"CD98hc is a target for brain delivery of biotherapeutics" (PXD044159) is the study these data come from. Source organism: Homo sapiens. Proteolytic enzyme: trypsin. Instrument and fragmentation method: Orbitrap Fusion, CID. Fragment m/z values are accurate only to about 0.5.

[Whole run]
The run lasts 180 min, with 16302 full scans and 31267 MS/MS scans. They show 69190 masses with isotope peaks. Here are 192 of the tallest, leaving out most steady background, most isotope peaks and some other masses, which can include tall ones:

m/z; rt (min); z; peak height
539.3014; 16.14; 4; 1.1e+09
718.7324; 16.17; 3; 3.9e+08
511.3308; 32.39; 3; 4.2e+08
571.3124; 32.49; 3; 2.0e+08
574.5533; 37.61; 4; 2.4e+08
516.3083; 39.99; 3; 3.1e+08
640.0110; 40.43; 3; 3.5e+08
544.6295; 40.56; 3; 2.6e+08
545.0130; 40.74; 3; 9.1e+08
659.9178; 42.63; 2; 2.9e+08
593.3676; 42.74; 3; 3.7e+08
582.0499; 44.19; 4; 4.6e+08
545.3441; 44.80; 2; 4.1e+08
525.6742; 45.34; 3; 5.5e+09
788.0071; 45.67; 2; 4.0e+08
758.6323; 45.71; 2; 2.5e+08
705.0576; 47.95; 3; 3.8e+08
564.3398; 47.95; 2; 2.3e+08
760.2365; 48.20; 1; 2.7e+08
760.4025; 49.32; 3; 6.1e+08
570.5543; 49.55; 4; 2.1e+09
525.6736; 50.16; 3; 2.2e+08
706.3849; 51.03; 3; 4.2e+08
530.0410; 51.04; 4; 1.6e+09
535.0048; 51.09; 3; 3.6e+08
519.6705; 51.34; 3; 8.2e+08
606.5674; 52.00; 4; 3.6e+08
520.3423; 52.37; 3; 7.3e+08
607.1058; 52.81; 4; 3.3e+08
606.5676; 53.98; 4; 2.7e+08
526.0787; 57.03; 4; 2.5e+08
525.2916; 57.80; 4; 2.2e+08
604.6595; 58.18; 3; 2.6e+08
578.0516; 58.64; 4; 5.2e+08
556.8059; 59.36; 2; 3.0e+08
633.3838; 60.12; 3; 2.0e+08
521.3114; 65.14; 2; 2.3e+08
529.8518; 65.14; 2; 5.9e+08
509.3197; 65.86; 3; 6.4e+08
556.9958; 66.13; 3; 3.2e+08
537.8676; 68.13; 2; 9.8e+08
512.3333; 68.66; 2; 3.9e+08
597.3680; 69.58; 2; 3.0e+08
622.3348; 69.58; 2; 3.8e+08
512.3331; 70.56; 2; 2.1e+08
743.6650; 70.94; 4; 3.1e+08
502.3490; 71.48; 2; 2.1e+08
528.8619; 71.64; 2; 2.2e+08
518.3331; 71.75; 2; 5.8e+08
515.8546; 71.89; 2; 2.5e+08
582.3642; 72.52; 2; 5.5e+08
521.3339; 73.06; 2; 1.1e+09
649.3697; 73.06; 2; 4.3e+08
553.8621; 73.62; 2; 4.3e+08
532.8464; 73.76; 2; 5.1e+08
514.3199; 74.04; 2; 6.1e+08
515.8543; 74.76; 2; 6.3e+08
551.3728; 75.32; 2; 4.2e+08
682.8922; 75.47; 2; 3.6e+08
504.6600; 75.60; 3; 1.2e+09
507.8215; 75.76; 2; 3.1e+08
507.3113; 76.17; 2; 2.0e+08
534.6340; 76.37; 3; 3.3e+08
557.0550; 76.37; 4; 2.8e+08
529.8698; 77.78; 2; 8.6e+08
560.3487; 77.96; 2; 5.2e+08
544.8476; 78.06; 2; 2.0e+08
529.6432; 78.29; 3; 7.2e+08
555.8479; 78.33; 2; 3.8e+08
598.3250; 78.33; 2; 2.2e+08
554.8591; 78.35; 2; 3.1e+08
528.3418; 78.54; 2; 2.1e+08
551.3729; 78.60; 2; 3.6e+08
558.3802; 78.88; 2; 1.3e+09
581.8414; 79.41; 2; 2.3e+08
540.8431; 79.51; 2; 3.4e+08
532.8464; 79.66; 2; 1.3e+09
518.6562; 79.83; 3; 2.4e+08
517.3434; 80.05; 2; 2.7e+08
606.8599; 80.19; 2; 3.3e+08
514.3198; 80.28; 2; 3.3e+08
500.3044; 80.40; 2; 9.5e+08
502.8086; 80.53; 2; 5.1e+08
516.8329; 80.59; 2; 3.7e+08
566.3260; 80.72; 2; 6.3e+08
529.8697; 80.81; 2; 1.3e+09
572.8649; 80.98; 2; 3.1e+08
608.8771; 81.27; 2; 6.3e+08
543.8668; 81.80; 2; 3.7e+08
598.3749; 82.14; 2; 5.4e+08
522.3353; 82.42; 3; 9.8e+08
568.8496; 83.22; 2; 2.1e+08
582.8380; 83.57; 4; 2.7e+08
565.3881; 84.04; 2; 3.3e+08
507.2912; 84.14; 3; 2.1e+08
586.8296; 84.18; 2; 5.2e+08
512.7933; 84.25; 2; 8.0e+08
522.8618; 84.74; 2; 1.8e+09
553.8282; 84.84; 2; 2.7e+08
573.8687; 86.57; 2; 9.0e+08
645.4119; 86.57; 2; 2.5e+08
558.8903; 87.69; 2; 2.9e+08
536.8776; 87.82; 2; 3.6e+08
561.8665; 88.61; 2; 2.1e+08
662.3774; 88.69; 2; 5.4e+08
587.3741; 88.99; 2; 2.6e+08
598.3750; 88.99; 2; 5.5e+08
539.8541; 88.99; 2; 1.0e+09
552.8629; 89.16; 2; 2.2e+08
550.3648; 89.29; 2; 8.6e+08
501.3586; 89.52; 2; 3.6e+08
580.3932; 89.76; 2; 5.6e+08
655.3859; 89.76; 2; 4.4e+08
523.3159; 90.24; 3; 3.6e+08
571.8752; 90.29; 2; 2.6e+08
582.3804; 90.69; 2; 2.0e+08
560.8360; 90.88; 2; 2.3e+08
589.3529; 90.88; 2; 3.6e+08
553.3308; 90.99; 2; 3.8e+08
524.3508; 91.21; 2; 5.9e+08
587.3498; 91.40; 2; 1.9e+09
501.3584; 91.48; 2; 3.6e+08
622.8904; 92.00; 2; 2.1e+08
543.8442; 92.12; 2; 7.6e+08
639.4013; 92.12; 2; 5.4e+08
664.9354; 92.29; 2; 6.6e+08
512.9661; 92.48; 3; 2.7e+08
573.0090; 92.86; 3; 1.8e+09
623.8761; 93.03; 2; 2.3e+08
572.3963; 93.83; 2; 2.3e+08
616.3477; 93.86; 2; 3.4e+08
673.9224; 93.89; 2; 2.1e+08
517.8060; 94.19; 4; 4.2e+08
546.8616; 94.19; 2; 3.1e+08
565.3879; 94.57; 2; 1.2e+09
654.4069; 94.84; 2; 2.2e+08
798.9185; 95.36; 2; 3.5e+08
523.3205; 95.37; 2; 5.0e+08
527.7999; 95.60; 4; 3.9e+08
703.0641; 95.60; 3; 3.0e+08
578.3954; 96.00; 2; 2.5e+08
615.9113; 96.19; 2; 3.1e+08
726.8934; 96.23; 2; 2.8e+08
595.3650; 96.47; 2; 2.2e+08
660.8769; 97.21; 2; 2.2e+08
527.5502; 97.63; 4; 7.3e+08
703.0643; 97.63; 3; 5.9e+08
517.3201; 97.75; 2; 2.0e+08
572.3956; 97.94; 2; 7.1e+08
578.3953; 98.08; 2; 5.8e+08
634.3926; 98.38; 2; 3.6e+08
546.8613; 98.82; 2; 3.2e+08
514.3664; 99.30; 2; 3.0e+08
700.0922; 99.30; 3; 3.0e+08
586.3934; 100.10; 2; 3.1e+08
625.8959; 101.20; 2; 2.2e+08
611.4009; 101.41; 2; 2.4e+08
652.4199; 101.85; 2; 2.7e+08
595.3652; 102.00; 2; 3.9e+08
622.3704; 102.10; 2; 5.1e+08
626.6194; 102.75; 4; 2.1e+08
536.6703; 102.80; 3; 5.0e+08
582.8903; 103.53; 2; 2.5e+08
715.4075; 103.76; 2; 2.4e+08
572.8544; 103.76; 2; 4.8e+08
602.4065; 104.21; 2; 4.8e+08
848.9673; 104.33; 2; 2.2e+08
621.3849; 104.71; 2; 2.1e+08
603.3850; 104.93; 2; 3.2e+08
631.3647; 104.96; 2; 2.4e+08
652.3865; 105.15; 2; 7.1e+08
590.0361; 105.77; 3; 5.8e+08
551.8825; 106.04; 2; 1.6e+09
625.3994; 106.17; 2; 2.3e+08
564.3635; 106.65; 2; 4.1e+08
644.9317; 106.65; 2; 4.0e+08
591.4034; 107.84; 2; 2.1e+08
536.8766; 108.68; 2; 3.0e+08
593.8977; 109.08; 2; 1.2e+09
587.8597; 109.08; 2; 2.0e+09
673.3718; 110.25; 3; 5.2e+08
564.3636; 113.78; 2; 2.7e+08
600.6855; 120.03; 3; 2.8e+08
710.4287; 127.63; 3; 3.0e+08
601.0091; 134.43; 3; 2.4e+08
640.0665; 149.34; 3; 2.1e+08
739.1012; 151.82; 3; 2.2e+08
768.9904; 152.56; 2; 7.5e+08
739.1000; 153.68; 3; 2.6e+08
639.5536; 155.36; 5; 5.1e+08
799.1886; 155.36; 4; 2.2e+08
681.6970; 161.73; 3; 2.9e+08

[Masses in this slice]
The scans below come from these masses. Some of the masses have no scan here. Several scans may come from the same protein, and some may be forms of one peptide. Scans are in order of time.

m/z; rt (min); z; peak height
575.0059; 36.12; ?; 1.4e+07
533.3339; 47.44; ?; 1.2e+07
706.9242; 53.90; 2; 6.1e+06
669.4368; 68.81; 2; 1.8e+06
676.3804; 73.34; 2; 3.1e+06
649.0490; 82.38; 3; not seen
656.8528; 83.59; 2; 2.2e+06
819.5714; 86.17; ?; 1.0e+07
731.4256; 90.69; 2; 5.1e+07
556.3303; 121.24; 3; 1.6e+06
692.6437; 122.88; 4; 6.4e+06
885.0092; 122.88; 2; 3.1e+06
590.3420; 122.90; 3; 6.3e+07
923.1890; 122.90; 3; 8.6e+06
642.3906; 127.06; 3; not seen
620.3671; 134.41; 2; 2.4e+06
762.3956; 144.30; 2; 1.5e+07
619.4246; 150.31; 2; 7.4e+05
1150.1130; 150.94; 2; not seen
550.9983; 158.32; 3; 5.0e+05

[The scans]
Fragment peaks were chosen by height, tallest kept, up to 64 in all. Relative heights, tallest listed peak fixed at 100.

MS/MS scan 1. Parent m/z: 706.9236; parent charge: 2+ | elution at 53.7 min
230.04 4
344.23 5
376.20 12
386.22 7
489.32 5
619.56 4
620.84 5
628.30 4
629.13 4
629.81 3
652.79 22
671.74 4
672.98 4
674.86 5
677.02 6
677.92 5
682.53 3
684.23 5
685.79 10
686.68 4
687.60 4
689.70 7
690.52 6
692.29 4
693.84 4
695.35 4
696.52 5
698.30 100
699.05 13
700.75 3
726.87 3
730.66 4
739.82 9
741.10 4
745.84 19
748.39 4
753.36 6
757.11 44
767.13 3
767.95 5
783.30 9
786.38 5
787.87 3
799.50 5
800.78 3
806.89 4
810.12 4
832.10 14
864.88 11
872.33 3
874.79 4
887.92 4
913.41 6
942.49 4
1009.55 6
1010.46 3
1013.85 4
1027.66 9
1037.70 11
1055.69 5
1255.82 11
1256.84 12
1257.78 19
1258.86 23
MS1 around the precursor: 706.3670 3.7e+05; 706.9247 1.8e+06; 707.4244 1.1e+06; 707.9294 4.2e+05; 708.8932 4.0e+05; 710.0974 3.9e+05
Proposed peptide: (tmt)-RNNFYIK(tmt)
Assignment confidence: near certain
Source protein: Band 4.1-like protein 3 (EPB41L3, Q9Y2J2)
Annotated peaks:
376.20  y1
386.22  b1
489.32  y2
698.30  precursor-H2O++
799.50  y4
913.41  y5
1027.66  y6
1037.70  b6

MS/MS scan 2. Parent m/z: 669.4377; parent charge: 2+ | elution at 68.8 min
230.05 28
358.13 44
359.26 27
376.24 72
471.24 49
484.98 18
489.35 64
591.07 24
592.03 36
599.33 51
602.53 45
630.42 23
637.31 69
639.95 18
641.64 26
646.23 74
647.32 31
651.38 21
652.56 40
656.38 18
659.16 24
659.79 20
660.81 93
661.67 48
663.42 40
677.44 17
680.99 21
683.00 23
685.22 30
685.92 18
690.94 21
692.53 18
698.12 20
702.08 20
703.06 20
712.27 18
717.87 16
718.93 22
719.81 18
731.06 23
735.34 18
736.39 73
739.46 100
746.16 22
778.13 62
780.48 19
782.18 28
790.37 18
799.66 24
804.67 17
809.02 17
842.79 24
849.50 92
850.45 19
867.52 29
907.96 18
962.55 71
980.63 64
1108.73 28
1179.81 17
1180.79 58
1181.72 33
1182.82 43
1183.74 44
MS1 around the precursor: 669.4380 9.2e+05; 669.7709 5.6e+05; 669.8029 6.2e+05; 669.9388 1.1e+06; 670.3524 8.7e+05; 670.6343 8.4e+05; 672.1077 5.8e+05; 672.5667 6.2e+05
Proposed peptide: (tmt)-QLQHLLK(tmt)
Assignment confidence: near certain
Source protein: Inositol 1,4,5-trisphosphate-gated calcium channel ITPR3 (ITPR3, Q14573)
Annotated peaks:
358.13  b1
376.24  y1
471.24  b2
489.35  y2
599.33  b3
602.53  y3
736.39  b4
739.46  y4
849.50  b5
850.45  b5 13C
867.52  y5
962.55  b6
980.63  y6

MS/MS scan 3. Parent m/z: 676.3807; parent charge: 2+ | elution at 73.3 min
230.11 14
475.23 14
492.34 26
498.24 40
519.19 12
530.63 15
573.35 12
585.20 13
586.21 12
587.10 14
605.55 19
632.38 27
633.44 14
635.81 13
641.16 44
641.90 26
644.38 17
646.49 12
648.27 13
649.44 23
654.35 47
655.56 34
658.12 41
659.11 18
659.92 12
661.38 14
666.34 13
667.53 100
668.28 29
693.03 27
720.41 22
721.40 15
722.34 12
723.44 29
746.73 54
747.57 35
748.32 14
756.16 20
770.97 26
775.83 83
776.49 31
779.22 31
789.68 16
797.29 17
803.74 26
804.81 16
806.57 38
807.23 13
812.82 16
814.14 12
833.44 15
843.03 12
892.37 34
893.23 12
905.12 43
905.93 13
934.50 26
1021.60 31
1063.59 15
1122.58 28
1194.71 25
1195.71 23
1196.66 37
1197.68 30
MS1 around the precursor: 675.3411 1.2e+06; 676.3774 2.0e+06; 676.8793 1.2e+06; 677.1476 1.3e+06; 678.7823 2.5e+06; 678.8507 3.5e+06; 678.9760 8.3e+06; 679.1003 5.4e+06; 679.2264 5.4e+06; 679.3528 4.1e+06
Proposed peptide: (tmt)-TSTIFLNGNR
Assignment confidence: near certain
Source protein: Tenascin-X (TNXB, P22105)
Annotated peaks:
519.19  b3
573.35  y5
632.38  b4
633.44  b4 13C
667.53  precursor-H2O++
720.41  y6
779.22  b5
833.44  y7
892.37  b6
893.23  b6 13C
934.50  y8
1021.60  y9
1063.59  b8

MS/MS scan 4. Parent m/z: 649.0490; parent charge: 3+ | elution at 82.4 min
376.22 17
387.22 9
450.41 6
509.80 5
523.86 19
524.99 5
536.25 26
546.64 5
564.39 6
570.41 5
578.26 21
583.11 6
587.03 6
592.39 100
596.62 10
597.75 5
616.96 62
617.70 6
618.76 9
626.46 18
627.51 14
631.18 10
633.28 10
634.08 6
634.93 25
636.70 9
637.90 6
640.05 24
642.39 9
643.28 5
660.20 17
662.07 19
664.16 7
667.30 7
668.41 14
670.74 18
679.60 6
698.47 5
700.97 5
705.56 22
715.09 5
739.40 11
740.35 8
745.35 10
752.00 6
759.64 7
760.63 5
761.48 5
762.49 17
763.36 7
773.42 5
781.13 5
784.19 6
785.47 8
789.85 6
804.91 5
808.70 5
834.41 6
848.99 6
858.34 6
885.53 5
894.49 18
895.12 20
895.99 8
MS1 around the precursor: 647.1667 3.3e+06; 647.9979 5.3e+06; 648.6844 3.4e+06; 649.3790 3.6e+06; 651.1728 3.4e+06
Proposed peptide: (tmt)-K(tmt)GEIC(cam)HLLC(cam)K(tmt)
Assignment confidence: very likely
Source protein: Peptidyl-prolyl cis-trans isomerase FKBP5 (FKBP5, Q13451)
Annotated peaks:
376.22  y1
387.22  b3++
450.41  y5++
523.86  b5++
536.25  y2
592.39  b6++
626.46  b2-H2O
640.05  b7-H2O++
705.56  b8++
745.35  y4-NH3 or a3
762.49  y4
763.36  y4 13C
773.42  b3
785.47  b9++

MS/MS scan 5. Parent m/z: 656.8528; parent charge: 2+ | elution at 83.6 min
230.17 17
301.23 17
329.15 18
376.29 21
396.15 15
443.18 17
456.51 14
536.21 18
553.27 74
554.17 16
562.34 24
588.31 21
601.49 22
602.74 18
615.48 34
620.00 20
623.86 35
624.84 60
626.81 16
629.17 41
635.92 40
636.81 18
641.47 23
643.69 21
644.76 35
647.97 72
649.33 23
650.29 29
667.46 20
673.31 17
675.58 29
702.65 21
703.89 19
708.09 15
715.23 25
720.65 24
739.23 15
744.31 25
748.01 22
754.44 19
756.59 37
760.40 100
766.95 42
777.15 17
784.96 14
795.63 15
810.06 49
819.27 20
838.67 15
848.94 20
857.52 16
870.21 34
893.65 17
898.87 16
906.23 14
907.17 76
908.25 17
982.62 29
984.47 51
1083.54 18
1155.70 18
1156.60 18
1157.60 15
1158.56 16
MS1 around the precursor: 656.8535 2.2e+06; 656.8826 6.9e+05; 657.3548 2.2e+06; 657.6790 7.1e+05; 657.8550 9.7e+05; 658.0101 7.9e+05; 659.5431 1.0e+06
Proposed peptide: (tmt)-VNWMPPPSR
Assignment confidence: very likely
Source protein: Tenascin-X (TNXB, P22105) (or a close relative)
Annotated peaks:
301.23  a1
329.15  b1
443.18  b2
536.21  y5-NH3
553.27  y5
554.17  y5 13C
647.97  precursor-H2O++
760.40  b4
857.52  b5
870.21  y7
984.47  y8

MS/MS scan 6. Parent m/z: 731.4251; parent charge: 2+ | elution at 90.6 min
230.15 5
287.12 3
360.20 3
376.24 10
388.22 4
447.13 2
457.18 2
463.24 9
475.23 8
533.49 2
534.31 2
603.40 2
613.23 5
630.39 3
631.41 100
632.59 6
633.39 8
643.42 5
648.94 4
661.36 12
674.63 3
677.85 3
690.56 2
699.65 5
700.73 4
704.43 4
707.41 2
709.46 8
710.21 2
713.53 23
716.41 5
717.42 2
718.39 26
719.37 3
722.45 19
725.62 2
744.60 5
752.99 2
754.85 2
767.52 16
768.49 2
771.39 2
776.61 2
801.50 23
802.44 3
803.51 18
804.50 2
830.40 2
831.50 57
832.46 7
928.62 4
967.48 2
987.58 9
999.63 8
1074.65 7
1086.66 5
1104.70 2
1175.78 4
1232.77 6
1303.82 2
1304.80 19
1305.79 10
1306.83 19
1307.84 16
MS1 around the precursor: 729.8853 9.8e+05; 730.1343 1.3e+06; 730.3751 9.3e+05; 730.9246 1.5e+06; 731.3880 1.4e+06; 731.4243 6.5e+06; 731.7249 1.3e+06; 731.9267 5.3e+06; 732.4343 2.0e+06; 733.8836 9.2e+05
Proposed peptide: (tmt)-GTSWGLPASK(tmt)
Assignment confidence: near certain
Source protein: Tenascin-X (TNXB, P22105)
Annotated peaks:
287.12  b1
360.20  a2
376.24  y1
388.22  b2
457.18  b3-H2O
463.24  y2
475.23  b3
534.31  y3
631.41  y4
632.59  y4 13C
633.39  a4
643.42  b4-H2O
661.36  b4
718.39  b5
719.37  b5 13C
722.45  precursor-H2O++
744.60  y5
801.50  y6
802.44  y6 13C
803.51  a6
831.50  b6
832.46  b6 13C
928.62  b7
987.58  y7
999.63  b8
1074.65  y8
1086.66  b9
1175.78  y9

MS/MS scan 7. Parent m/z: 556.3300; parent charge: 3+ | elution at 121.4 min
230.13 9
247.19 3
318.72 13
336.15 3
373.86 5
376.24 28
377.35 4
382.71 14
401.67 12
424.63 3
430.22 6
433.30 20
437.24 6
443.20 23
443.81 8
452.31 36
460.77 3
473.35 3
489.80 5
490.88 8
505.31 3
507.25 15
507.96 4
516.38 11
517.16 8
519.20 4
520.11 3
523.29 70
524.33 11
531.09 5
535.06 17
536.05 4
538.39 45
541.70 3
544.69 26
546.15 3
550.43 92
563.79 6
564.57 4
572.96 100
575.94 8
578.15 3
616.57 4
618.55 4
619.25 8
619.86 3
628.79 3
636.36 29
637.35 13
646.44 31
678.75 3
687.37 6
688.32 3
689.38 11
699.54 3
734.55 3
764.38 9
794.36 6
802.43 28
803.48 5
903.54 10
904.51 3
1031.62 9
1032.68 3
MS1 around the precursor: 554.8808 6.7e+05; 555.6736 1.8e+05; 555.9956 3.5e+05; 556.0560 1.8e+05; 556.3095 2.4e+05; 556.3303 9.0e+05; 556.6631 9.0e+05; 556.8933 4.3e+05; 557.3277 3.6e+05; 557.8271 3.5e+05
Proposed peptide: (tmt)-TSLSALTQLM(ox)K(tmt)
Assignment confidence: near certain
Source protein: Syntaxin-binding protein 3 (STXBP3, O00186)
Annotated peaks:
318.72  y3++
376.24  y1
377.35  y1 13C
382.71  y4++
401.67  b6++
433.30  y5++
443.20  b7-H2O++
452.31  b7++
489.80  y6++
505.31  y2-H2O
507.25  b8-H2O++
516.38  b8++ or y7-H2O++
523.29  y2
524.33  y2 13C
550.43  precursor-H2O+++
572.96  b9++
619.25  y3-NH3
636.36  y3
637.35  y3 13C
646.44  b10++
689.38  b5
764.38  y4
802.43  b6
803.48  b6 13C
903.54  b7
904.51  b7 13C
1031.62  b8 or y7-H2O

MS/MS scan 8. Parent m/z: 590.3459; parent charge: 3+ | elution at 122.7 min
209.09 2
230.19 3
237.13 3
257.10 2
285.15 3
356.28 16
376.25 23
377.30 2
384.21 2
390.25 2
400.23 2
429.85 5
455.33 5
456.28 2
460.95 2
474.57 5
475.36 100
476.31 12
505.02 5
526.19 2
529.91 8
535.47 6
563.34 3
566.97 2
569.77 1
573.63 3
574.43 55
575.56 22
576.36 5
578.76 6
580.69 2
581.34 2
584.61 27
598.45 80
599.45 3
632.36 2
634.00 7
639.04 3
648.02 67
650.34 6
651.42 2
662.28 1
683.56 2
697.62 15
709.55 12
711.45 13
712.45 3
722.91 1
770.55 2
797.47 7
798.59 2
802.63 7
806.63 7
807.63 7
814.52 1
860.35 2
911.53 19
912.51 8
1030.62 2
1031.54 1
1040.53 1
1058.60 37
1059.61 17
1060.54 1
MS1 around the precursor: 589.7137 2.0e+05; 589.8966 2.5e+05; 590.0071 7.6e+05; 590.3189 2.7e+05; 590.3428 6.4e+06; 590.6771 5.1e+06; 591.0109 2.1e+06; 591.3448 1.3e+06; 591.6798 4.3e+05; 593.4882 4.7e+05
Proposed peptide: (tmt)-GIYSFNFHVVK(tmt)
Assignment confidence: very likely
Source protein: Cerebellin-1 (CBLN1, P23435)
Annotated peaks:
356.28  y4++
376.25  y1
377.30  y1 13C
429.85  y5++
475.36  y2
476.31  y2 13C
529.91  b7++
563.34  b3
574.43  y3
575.56  y3 13C
584.61  precursor-H2O+++
598.45  b8++
632.36  b4-H2O
639.04  b9-H2O++
648.02  b9++
650.34  b4
651.42  b4 13C
697.62  b10++
711.45  y4
712.45  y4 13C
797.47  b5
798.59  b5 13C
911.53  b6
912.51  b6 13C
1058.60  b7
1059.61  b7 13C

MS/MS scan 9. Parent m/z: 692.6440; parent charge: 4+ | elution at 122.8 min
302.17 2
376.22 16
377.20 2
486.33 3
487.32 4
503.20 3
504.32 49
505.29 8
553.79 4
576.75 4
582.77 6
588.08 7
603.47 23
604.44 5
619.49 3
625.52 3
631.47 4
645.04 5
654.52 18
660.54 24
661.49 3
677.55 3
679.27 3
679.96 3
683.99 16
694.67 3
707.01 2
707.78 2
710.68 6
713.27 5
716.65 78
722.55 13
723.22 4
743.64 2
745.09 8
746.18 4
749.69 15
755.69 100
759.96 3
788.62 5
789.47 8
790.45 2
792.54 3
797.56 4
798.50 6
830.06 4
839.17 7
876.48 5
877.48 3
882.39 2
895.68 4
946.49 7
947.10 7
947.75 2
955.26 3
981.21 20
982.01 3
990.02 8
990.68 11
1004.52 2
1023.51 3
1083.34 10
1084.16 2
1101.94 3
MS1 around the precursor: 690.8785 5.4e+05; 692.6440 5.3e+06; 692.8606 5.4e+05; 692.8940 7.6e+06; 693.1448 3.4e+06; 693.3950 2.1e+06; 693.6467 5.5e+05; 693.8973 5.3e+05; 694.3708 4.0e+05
Proposed peptide: (tmt)-K(tmt)PTEFIGGVTSTSQSWVQK(tmt)
Assignment confidence: near certain
Source protein: Band 4.1-like protein 3 (EPB41L3, Q9Y2J2)
Annotated peaks:
376.22  y1
377.20  y1 13C
486.33  y2-H2O
487.32  y2-NH3
504.32  y2
505.29  y2 13C
603.47  y3
604.44  y3 13C
745.09  b10++
789.47  y4
790.45  y4 13C
797.56  y13++
839.17  b12++
876.48  y5
877.48  y5 13C
946.49  b14++
981.21  b15-H2O++
990.02  b15++
1004.52  y6
1083.34  b16++

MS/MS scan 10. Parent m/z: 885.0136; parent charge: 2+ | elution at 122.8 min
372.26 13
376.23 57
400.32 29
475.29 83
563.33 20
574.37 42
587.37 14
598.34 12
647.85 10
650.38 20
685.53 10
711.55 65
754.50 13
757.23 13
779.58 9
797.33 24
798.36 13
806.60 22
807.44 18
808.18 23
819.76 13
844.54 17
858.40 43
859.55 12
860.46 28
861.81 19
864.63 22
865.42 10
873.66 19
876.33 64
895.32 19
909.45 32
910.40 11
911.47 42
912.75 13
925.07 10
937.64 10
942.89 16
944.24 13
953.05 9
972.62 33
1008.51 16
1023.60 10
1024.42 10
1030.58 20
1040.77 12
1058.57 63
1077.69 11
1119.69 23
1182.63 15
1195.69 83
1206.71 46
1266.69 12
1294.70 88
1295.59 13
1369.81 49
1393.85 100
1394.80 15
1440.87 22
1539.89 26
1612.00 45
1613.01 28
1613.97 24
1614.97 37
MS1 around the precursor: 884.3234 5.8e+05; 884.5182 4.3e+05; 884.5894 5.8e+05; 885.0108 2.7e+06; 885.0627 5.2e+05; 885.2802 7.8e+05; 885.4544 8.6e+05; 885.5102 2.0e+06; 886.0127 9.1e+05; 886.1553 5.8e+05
The same neutral mass as scan 8, at another charge and at about the same time. The peaks in common include scan 8's b6, b7, b8++, b9++, y1, y2, y3 and y4.
Proposed peptide: (tmt)-GIYSFNFHVVK(tmt)
Assignment confidence: near certain
Source protein: Cerebellin-1 (CBLN1, P23435)
Annotated peaks:
372.26  a2
376.23  y1
400.32  b2
475.29  y2
563.33  b3
574.37  y3
598.34  b8++
647.85  b9++
650.38  b4
685.53  y9++
711.55  y4
797.33  b5
798.36  b5 13C
858.40  y5
859.55  y5 13C
876.33  precursor-H2O++
911.47  b6
972.62  y6
1030.58  a7
1058.57  b7
1119.69  y7
1195.69  b8
1206.71  y8
1266.69  a9
1294.70  b9
1295.59  b9 13C
1369.81  y9
1393.85  b10
1394.80  b10 13C

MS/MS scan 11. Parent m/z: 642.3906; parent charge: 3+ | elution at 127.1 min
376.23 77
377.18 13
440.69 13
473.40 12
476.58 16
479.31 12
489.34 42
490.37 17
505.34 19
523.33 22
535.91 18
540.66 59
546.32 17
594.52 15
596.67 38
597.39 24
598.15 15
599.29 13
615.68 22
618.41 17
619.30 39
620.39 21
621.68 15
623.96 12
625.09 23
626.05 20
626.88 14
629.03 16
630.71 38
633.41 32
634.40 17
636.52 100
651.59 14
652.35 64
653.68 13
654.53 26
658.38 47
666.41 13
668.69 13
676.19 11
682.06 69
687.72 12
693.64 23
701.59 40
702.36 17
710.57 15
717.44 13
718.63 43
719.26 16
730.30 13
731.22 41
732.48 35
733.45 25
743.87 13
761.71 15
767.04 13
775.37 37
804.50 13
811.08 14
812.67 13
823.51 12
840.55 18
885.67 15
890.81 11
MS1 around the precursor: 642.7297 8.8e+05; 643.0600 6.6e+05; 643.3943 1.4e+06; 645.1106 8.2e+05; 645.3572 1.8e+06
Proposed peptide: (tmt)-LVSHLTAQLNELK(tmt) isolated at M+1
Assignment confidence: toss-up
Not ruled out: (tmt)-LVSHLTAQ(deam)LNELK(tmt) - long shot
The extra dalton could be deamidation or an isotope peak.
Source protein: Inositol 1,4,5-trisphosphate-gated calcium channel ITPR3 (ITPR3, Q14573), if the peptide is right
Annotated peaks under the best match:
376.23  y1
377.18  y1 13C
440.69  b6++
476.58  b7++
489.34  y2
490.37  y2 13C
540.66  b8++
596.67  b9++
618.41  y3
666.41  b4
718.63  b11++
732.48  y4
775.37  b12++

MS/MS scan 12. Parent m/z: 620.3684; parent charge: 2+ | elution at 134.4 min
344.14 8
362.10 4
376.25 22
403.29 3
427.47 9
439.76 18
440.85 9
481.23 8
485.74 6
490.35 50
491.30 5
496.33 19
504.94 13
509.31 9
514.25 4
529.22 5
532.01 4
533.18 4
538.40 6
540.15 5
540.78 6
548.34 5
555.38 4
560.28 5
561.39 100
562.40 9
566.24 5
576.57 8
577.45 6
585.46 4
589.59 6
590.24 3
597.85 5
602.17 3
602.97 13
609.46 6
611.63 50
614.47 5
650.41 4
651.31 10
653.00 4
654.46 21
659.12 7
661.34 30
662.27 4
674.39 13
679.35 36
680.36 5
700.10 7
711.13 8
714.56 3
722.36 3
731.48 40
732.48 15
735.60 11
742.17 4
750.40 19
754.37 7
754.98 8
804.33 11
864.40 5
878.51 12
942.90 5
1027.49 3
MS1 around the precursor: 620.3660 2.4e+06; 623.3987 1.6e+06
Proposed peptide: FTLFGIANK(tmt)
Assignment confidence: near certain
Source protein: Tenascin-X (TNXB, P22105)
Annotated peaks:
344.14  b3-H2O
362.10  b3
376.25  y1
439.76  y6++
481.23  a4
490.35  y2
496.33  y7++
509.31  b4
548.34  b5-H2O
561.39  y3
562.40  y3 13C
566.24  b5
611.63  precursor-H2O++
661.34  b6-H2O
662.27  b6-H2O 13C
674.39  y4
679.35  b6
680.36  b6 13C
722.36  a7
731.48  y5
732.48  y5 13C
750.40  b7
864.40  b8
878.51  y6

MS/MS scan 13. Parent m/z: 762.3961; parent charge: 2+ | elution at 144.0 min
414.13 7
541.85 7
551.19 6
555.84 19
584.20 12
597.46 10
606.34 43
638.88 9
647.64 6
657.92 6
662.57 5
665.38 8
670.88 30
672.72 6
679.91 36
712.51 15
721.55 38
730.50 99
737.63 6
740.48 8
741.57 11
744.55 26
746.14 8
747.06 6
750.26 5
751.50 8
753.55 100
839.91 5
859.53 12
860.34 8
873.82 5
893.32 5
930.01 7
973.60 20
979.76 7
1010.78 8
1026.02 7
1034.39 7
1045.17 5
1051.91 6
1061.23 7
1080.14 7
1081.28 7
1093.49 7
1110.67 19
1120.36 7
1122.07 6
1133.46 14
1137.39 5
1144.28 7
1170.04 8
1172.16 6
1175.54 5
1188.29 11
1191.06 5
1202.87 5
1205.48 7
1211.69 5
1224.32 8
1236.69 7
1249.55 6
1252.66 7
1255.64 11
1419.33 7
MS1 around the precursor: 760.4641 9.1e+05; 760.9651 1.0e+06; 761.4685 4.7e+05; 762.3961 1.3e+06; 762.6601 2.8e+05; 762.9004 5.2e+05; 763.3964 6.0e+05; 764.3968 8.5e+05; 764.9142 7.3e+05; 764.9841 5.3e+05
Proposed peptide: none found

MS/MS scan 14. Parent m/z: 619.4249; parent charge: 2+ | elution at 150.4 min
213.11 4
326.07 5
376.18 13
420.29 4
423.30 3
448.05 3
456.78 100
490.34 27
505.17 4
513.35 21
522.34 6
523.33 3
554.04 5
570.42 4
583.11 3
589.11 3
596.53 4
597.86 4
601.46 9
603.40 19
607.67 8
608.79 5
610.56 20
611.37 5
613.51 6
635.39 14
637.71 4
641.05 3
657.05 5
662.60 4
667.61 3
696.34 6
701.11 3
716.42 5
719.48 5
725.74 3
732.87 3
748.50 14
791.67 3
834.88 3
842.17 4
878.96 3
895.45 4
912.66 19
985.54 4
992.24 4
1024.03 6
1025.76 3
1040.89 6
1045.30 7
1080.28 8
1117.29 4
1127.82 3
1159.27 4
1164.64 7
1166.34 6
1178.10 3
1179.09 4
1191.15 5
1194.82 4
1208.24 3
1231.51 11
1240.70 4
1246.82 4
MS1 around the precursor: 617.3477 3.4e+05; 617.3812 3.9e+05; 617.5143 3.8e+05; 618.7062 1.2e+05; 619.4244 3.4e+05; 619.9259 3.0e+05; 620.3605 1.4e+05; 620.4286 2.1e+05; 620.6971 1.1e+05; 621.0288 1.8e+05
Proposed peptide: VLLPVLLNK(tmt)
Assignment confidence: near certain
Source protein: Syntaxin-binding protein 3 (STXBP3, O00186)
Annotated peaks:
213.11  b2
376.18  y1
423.30  b4
456.78  y6++
490.34  y2
513.35  y7++
522.34  b5
603.40  y3
610.56  precursor-H2O++
635.39  b6
716.42  y4
748.50  b7
895.45  y6-NH3
912.66  y6
1025.76  y7

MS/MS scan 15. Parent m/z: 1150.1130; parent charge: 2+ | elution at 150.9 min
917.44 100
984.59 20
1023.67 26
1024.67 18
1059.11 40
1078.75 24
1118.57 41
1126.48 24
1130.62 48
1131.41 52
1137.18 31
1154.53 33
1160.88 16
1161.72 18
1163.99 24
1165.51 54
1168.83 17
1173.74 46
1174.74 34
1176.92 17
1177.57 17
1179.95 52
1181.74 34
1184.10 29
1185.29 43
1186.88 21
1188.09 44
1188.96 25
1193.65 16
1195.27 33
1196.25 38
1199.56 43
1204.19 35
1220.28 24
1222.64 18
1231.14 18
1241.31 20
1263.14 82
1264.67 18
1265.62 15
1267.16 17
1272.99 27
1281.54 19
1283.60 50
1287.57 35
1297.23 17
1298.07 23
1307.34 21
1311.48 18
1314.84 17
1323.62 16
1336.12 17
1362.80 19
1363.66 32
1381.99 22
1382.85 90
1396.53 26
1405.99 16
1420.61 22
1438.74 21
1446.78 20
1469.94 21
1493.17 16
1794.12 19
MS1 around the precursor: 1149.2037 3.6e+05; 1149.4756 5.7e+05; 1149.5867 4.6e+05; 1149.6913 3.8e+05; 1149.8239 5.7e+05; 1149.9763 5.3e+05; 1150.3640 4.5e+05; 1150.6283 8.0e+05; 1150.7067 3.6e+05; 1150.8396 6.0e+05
Proposed peptide: (tmt)-LYIQNYTSAVPGTC(cam)LTIR
Assignment confidence: very likely
Source protein: Sorting nexin-27 (SNX27, Q96L92)
Annotated peaks:
917.44  y8
1283.60  b9
1382.85  b10
1438.74  y13
1794.12  y16

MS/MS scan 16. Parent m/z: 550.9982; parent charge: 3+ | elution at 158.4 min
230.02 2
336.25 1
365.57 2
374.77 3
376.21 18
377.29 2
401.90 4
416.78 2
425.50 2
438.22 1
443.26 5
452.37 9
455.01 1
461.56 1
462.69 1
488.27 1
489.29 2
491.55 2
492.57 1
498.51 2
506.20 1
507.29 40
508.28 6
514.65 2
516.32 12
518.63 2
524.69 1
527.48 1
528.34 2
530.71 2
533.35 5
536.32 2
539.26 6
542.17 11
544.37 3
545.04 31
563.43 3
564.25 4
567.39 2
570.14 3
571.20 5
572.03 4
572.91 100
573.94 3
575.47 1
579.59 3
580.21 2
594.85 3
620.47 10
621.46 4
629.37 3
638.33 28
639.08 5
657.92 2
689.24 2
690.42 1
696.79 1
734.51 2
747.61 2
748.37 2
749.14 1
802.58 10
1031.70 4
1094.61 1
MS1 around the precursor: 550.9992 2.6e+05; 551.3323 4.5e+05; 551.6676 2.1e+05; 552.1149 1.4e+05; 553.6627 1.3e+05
Relative to scan 7, this peptide measures about 16.00 Da lighter. Shared peaks include scan 7's b6, b6++, b7++, b9++ and y1. Shifted by that mass, divided by the ion's charge: scan 7's b10++ to 638.33, y2 to 507.29, y3 to 620.47, y4 to 748.37, y4++ to 374.77.
Proposed peptide: (tmt)-TSLSALTQLMK(tmt)
Assignment confidence: near certain
Source protein: Syntaxin-binding protein 3 (STXBP3, O00186)
Annotated peaks:
374.77  y4++
376.21  y1
377.29  y1 13C
401.90  b6++
452.37  b7++
507.29  y2
508.28  y2 13C
516.32  b8++
545.04  precursor-H2O+++
572.91  b9++
620.47  y3
621.46  y3 13C
629.37  b10-H2O++
638.33  b10++
748.37  y4
802.58  b6
1031.70  b8

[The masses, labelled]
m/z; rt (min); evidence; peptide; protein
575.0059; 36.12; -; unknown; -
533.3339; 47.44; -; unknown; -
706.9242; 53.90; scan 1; (tmt)-RNNFYIK(tmt); EPB41L3
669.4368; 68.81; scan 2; (tmt)-QLQHLLK(tmt); ITPR3
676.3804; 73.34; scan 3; (tmt)-TSTIFLNGNR; TNXB
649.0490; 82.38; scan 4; (tmt)-K(tmt)GEIC(cam)HLLC(cam)K(tmt); FKBP5
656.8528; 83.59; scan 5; (tmt)-VNWMPPPSR; TNXB (or a close relative)
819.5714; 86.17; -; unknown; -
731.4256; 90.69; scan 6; (tmt)-GTSWGLPASK(tmt); TNXB
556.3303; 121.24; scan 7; (tmt)-TSLSALTQLM(ox)K(tmt); STXBP3
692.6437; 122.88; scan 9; (tmt)-K(tmt)PTEFIGGVTSTSQSWVQK(tmt); EPB41L3
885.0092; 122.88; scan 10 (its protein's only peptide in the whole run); (tmt)-GIYSFNFHVVK(tmt); CBLN1 (rests on one peptide)
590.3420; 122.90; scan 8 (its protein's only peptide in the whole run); (tmt)-GIYSFNFHVVK(tmt); CBLN1 (rests on one peptide)
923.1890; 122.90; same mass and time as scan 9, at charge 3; (tmt)-K(tmt)PTEFIGGVTSTSQSWVQK(tmt); EPB41L3
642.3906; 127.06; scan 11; (tmt)-LVSHLTAQLNELK(tmt) isolated at M+1 (uncertain); ITPR3, if the peptide is right
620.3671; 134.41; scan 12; FTLFGIANK(tmt); TNXB
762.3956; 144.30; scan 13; unknown; -
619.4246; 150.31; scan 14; VLLPVLLNK(tmt); STXBP3
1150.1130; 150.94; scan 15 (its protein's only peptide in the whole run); (tmt)-LYIQNYTSAVPGTC(cam)LTIR; SNX27 (rests on one peptide)
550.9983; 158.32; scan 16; (tmt)-TSLSALTQLMK(tmt); STXBP3

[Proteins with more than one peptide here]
- Scans 1 and 9: 2 peptides of Band 4.1-like protein 3 (EPB41L3, Q9Y2J2). These scans cover residues 344-350 and 807-825 of its 1087 residues.
- Scans 3, 5, 6 and 12: 4 peptides of Tenascin-X (TNXB, P22105). These scans cover residues 825-834, 1225-1233, 3774-3782 and 4043-4052 of its 4244 residues. 1 of the peptides could also come from a close relative.
- Scans 7, 14 and 16: 2 peptides of Syntaxin-binding protein 3 (STXBP3, O00186). These scans cover residues 322-332 and 389-397 of its 592 residues.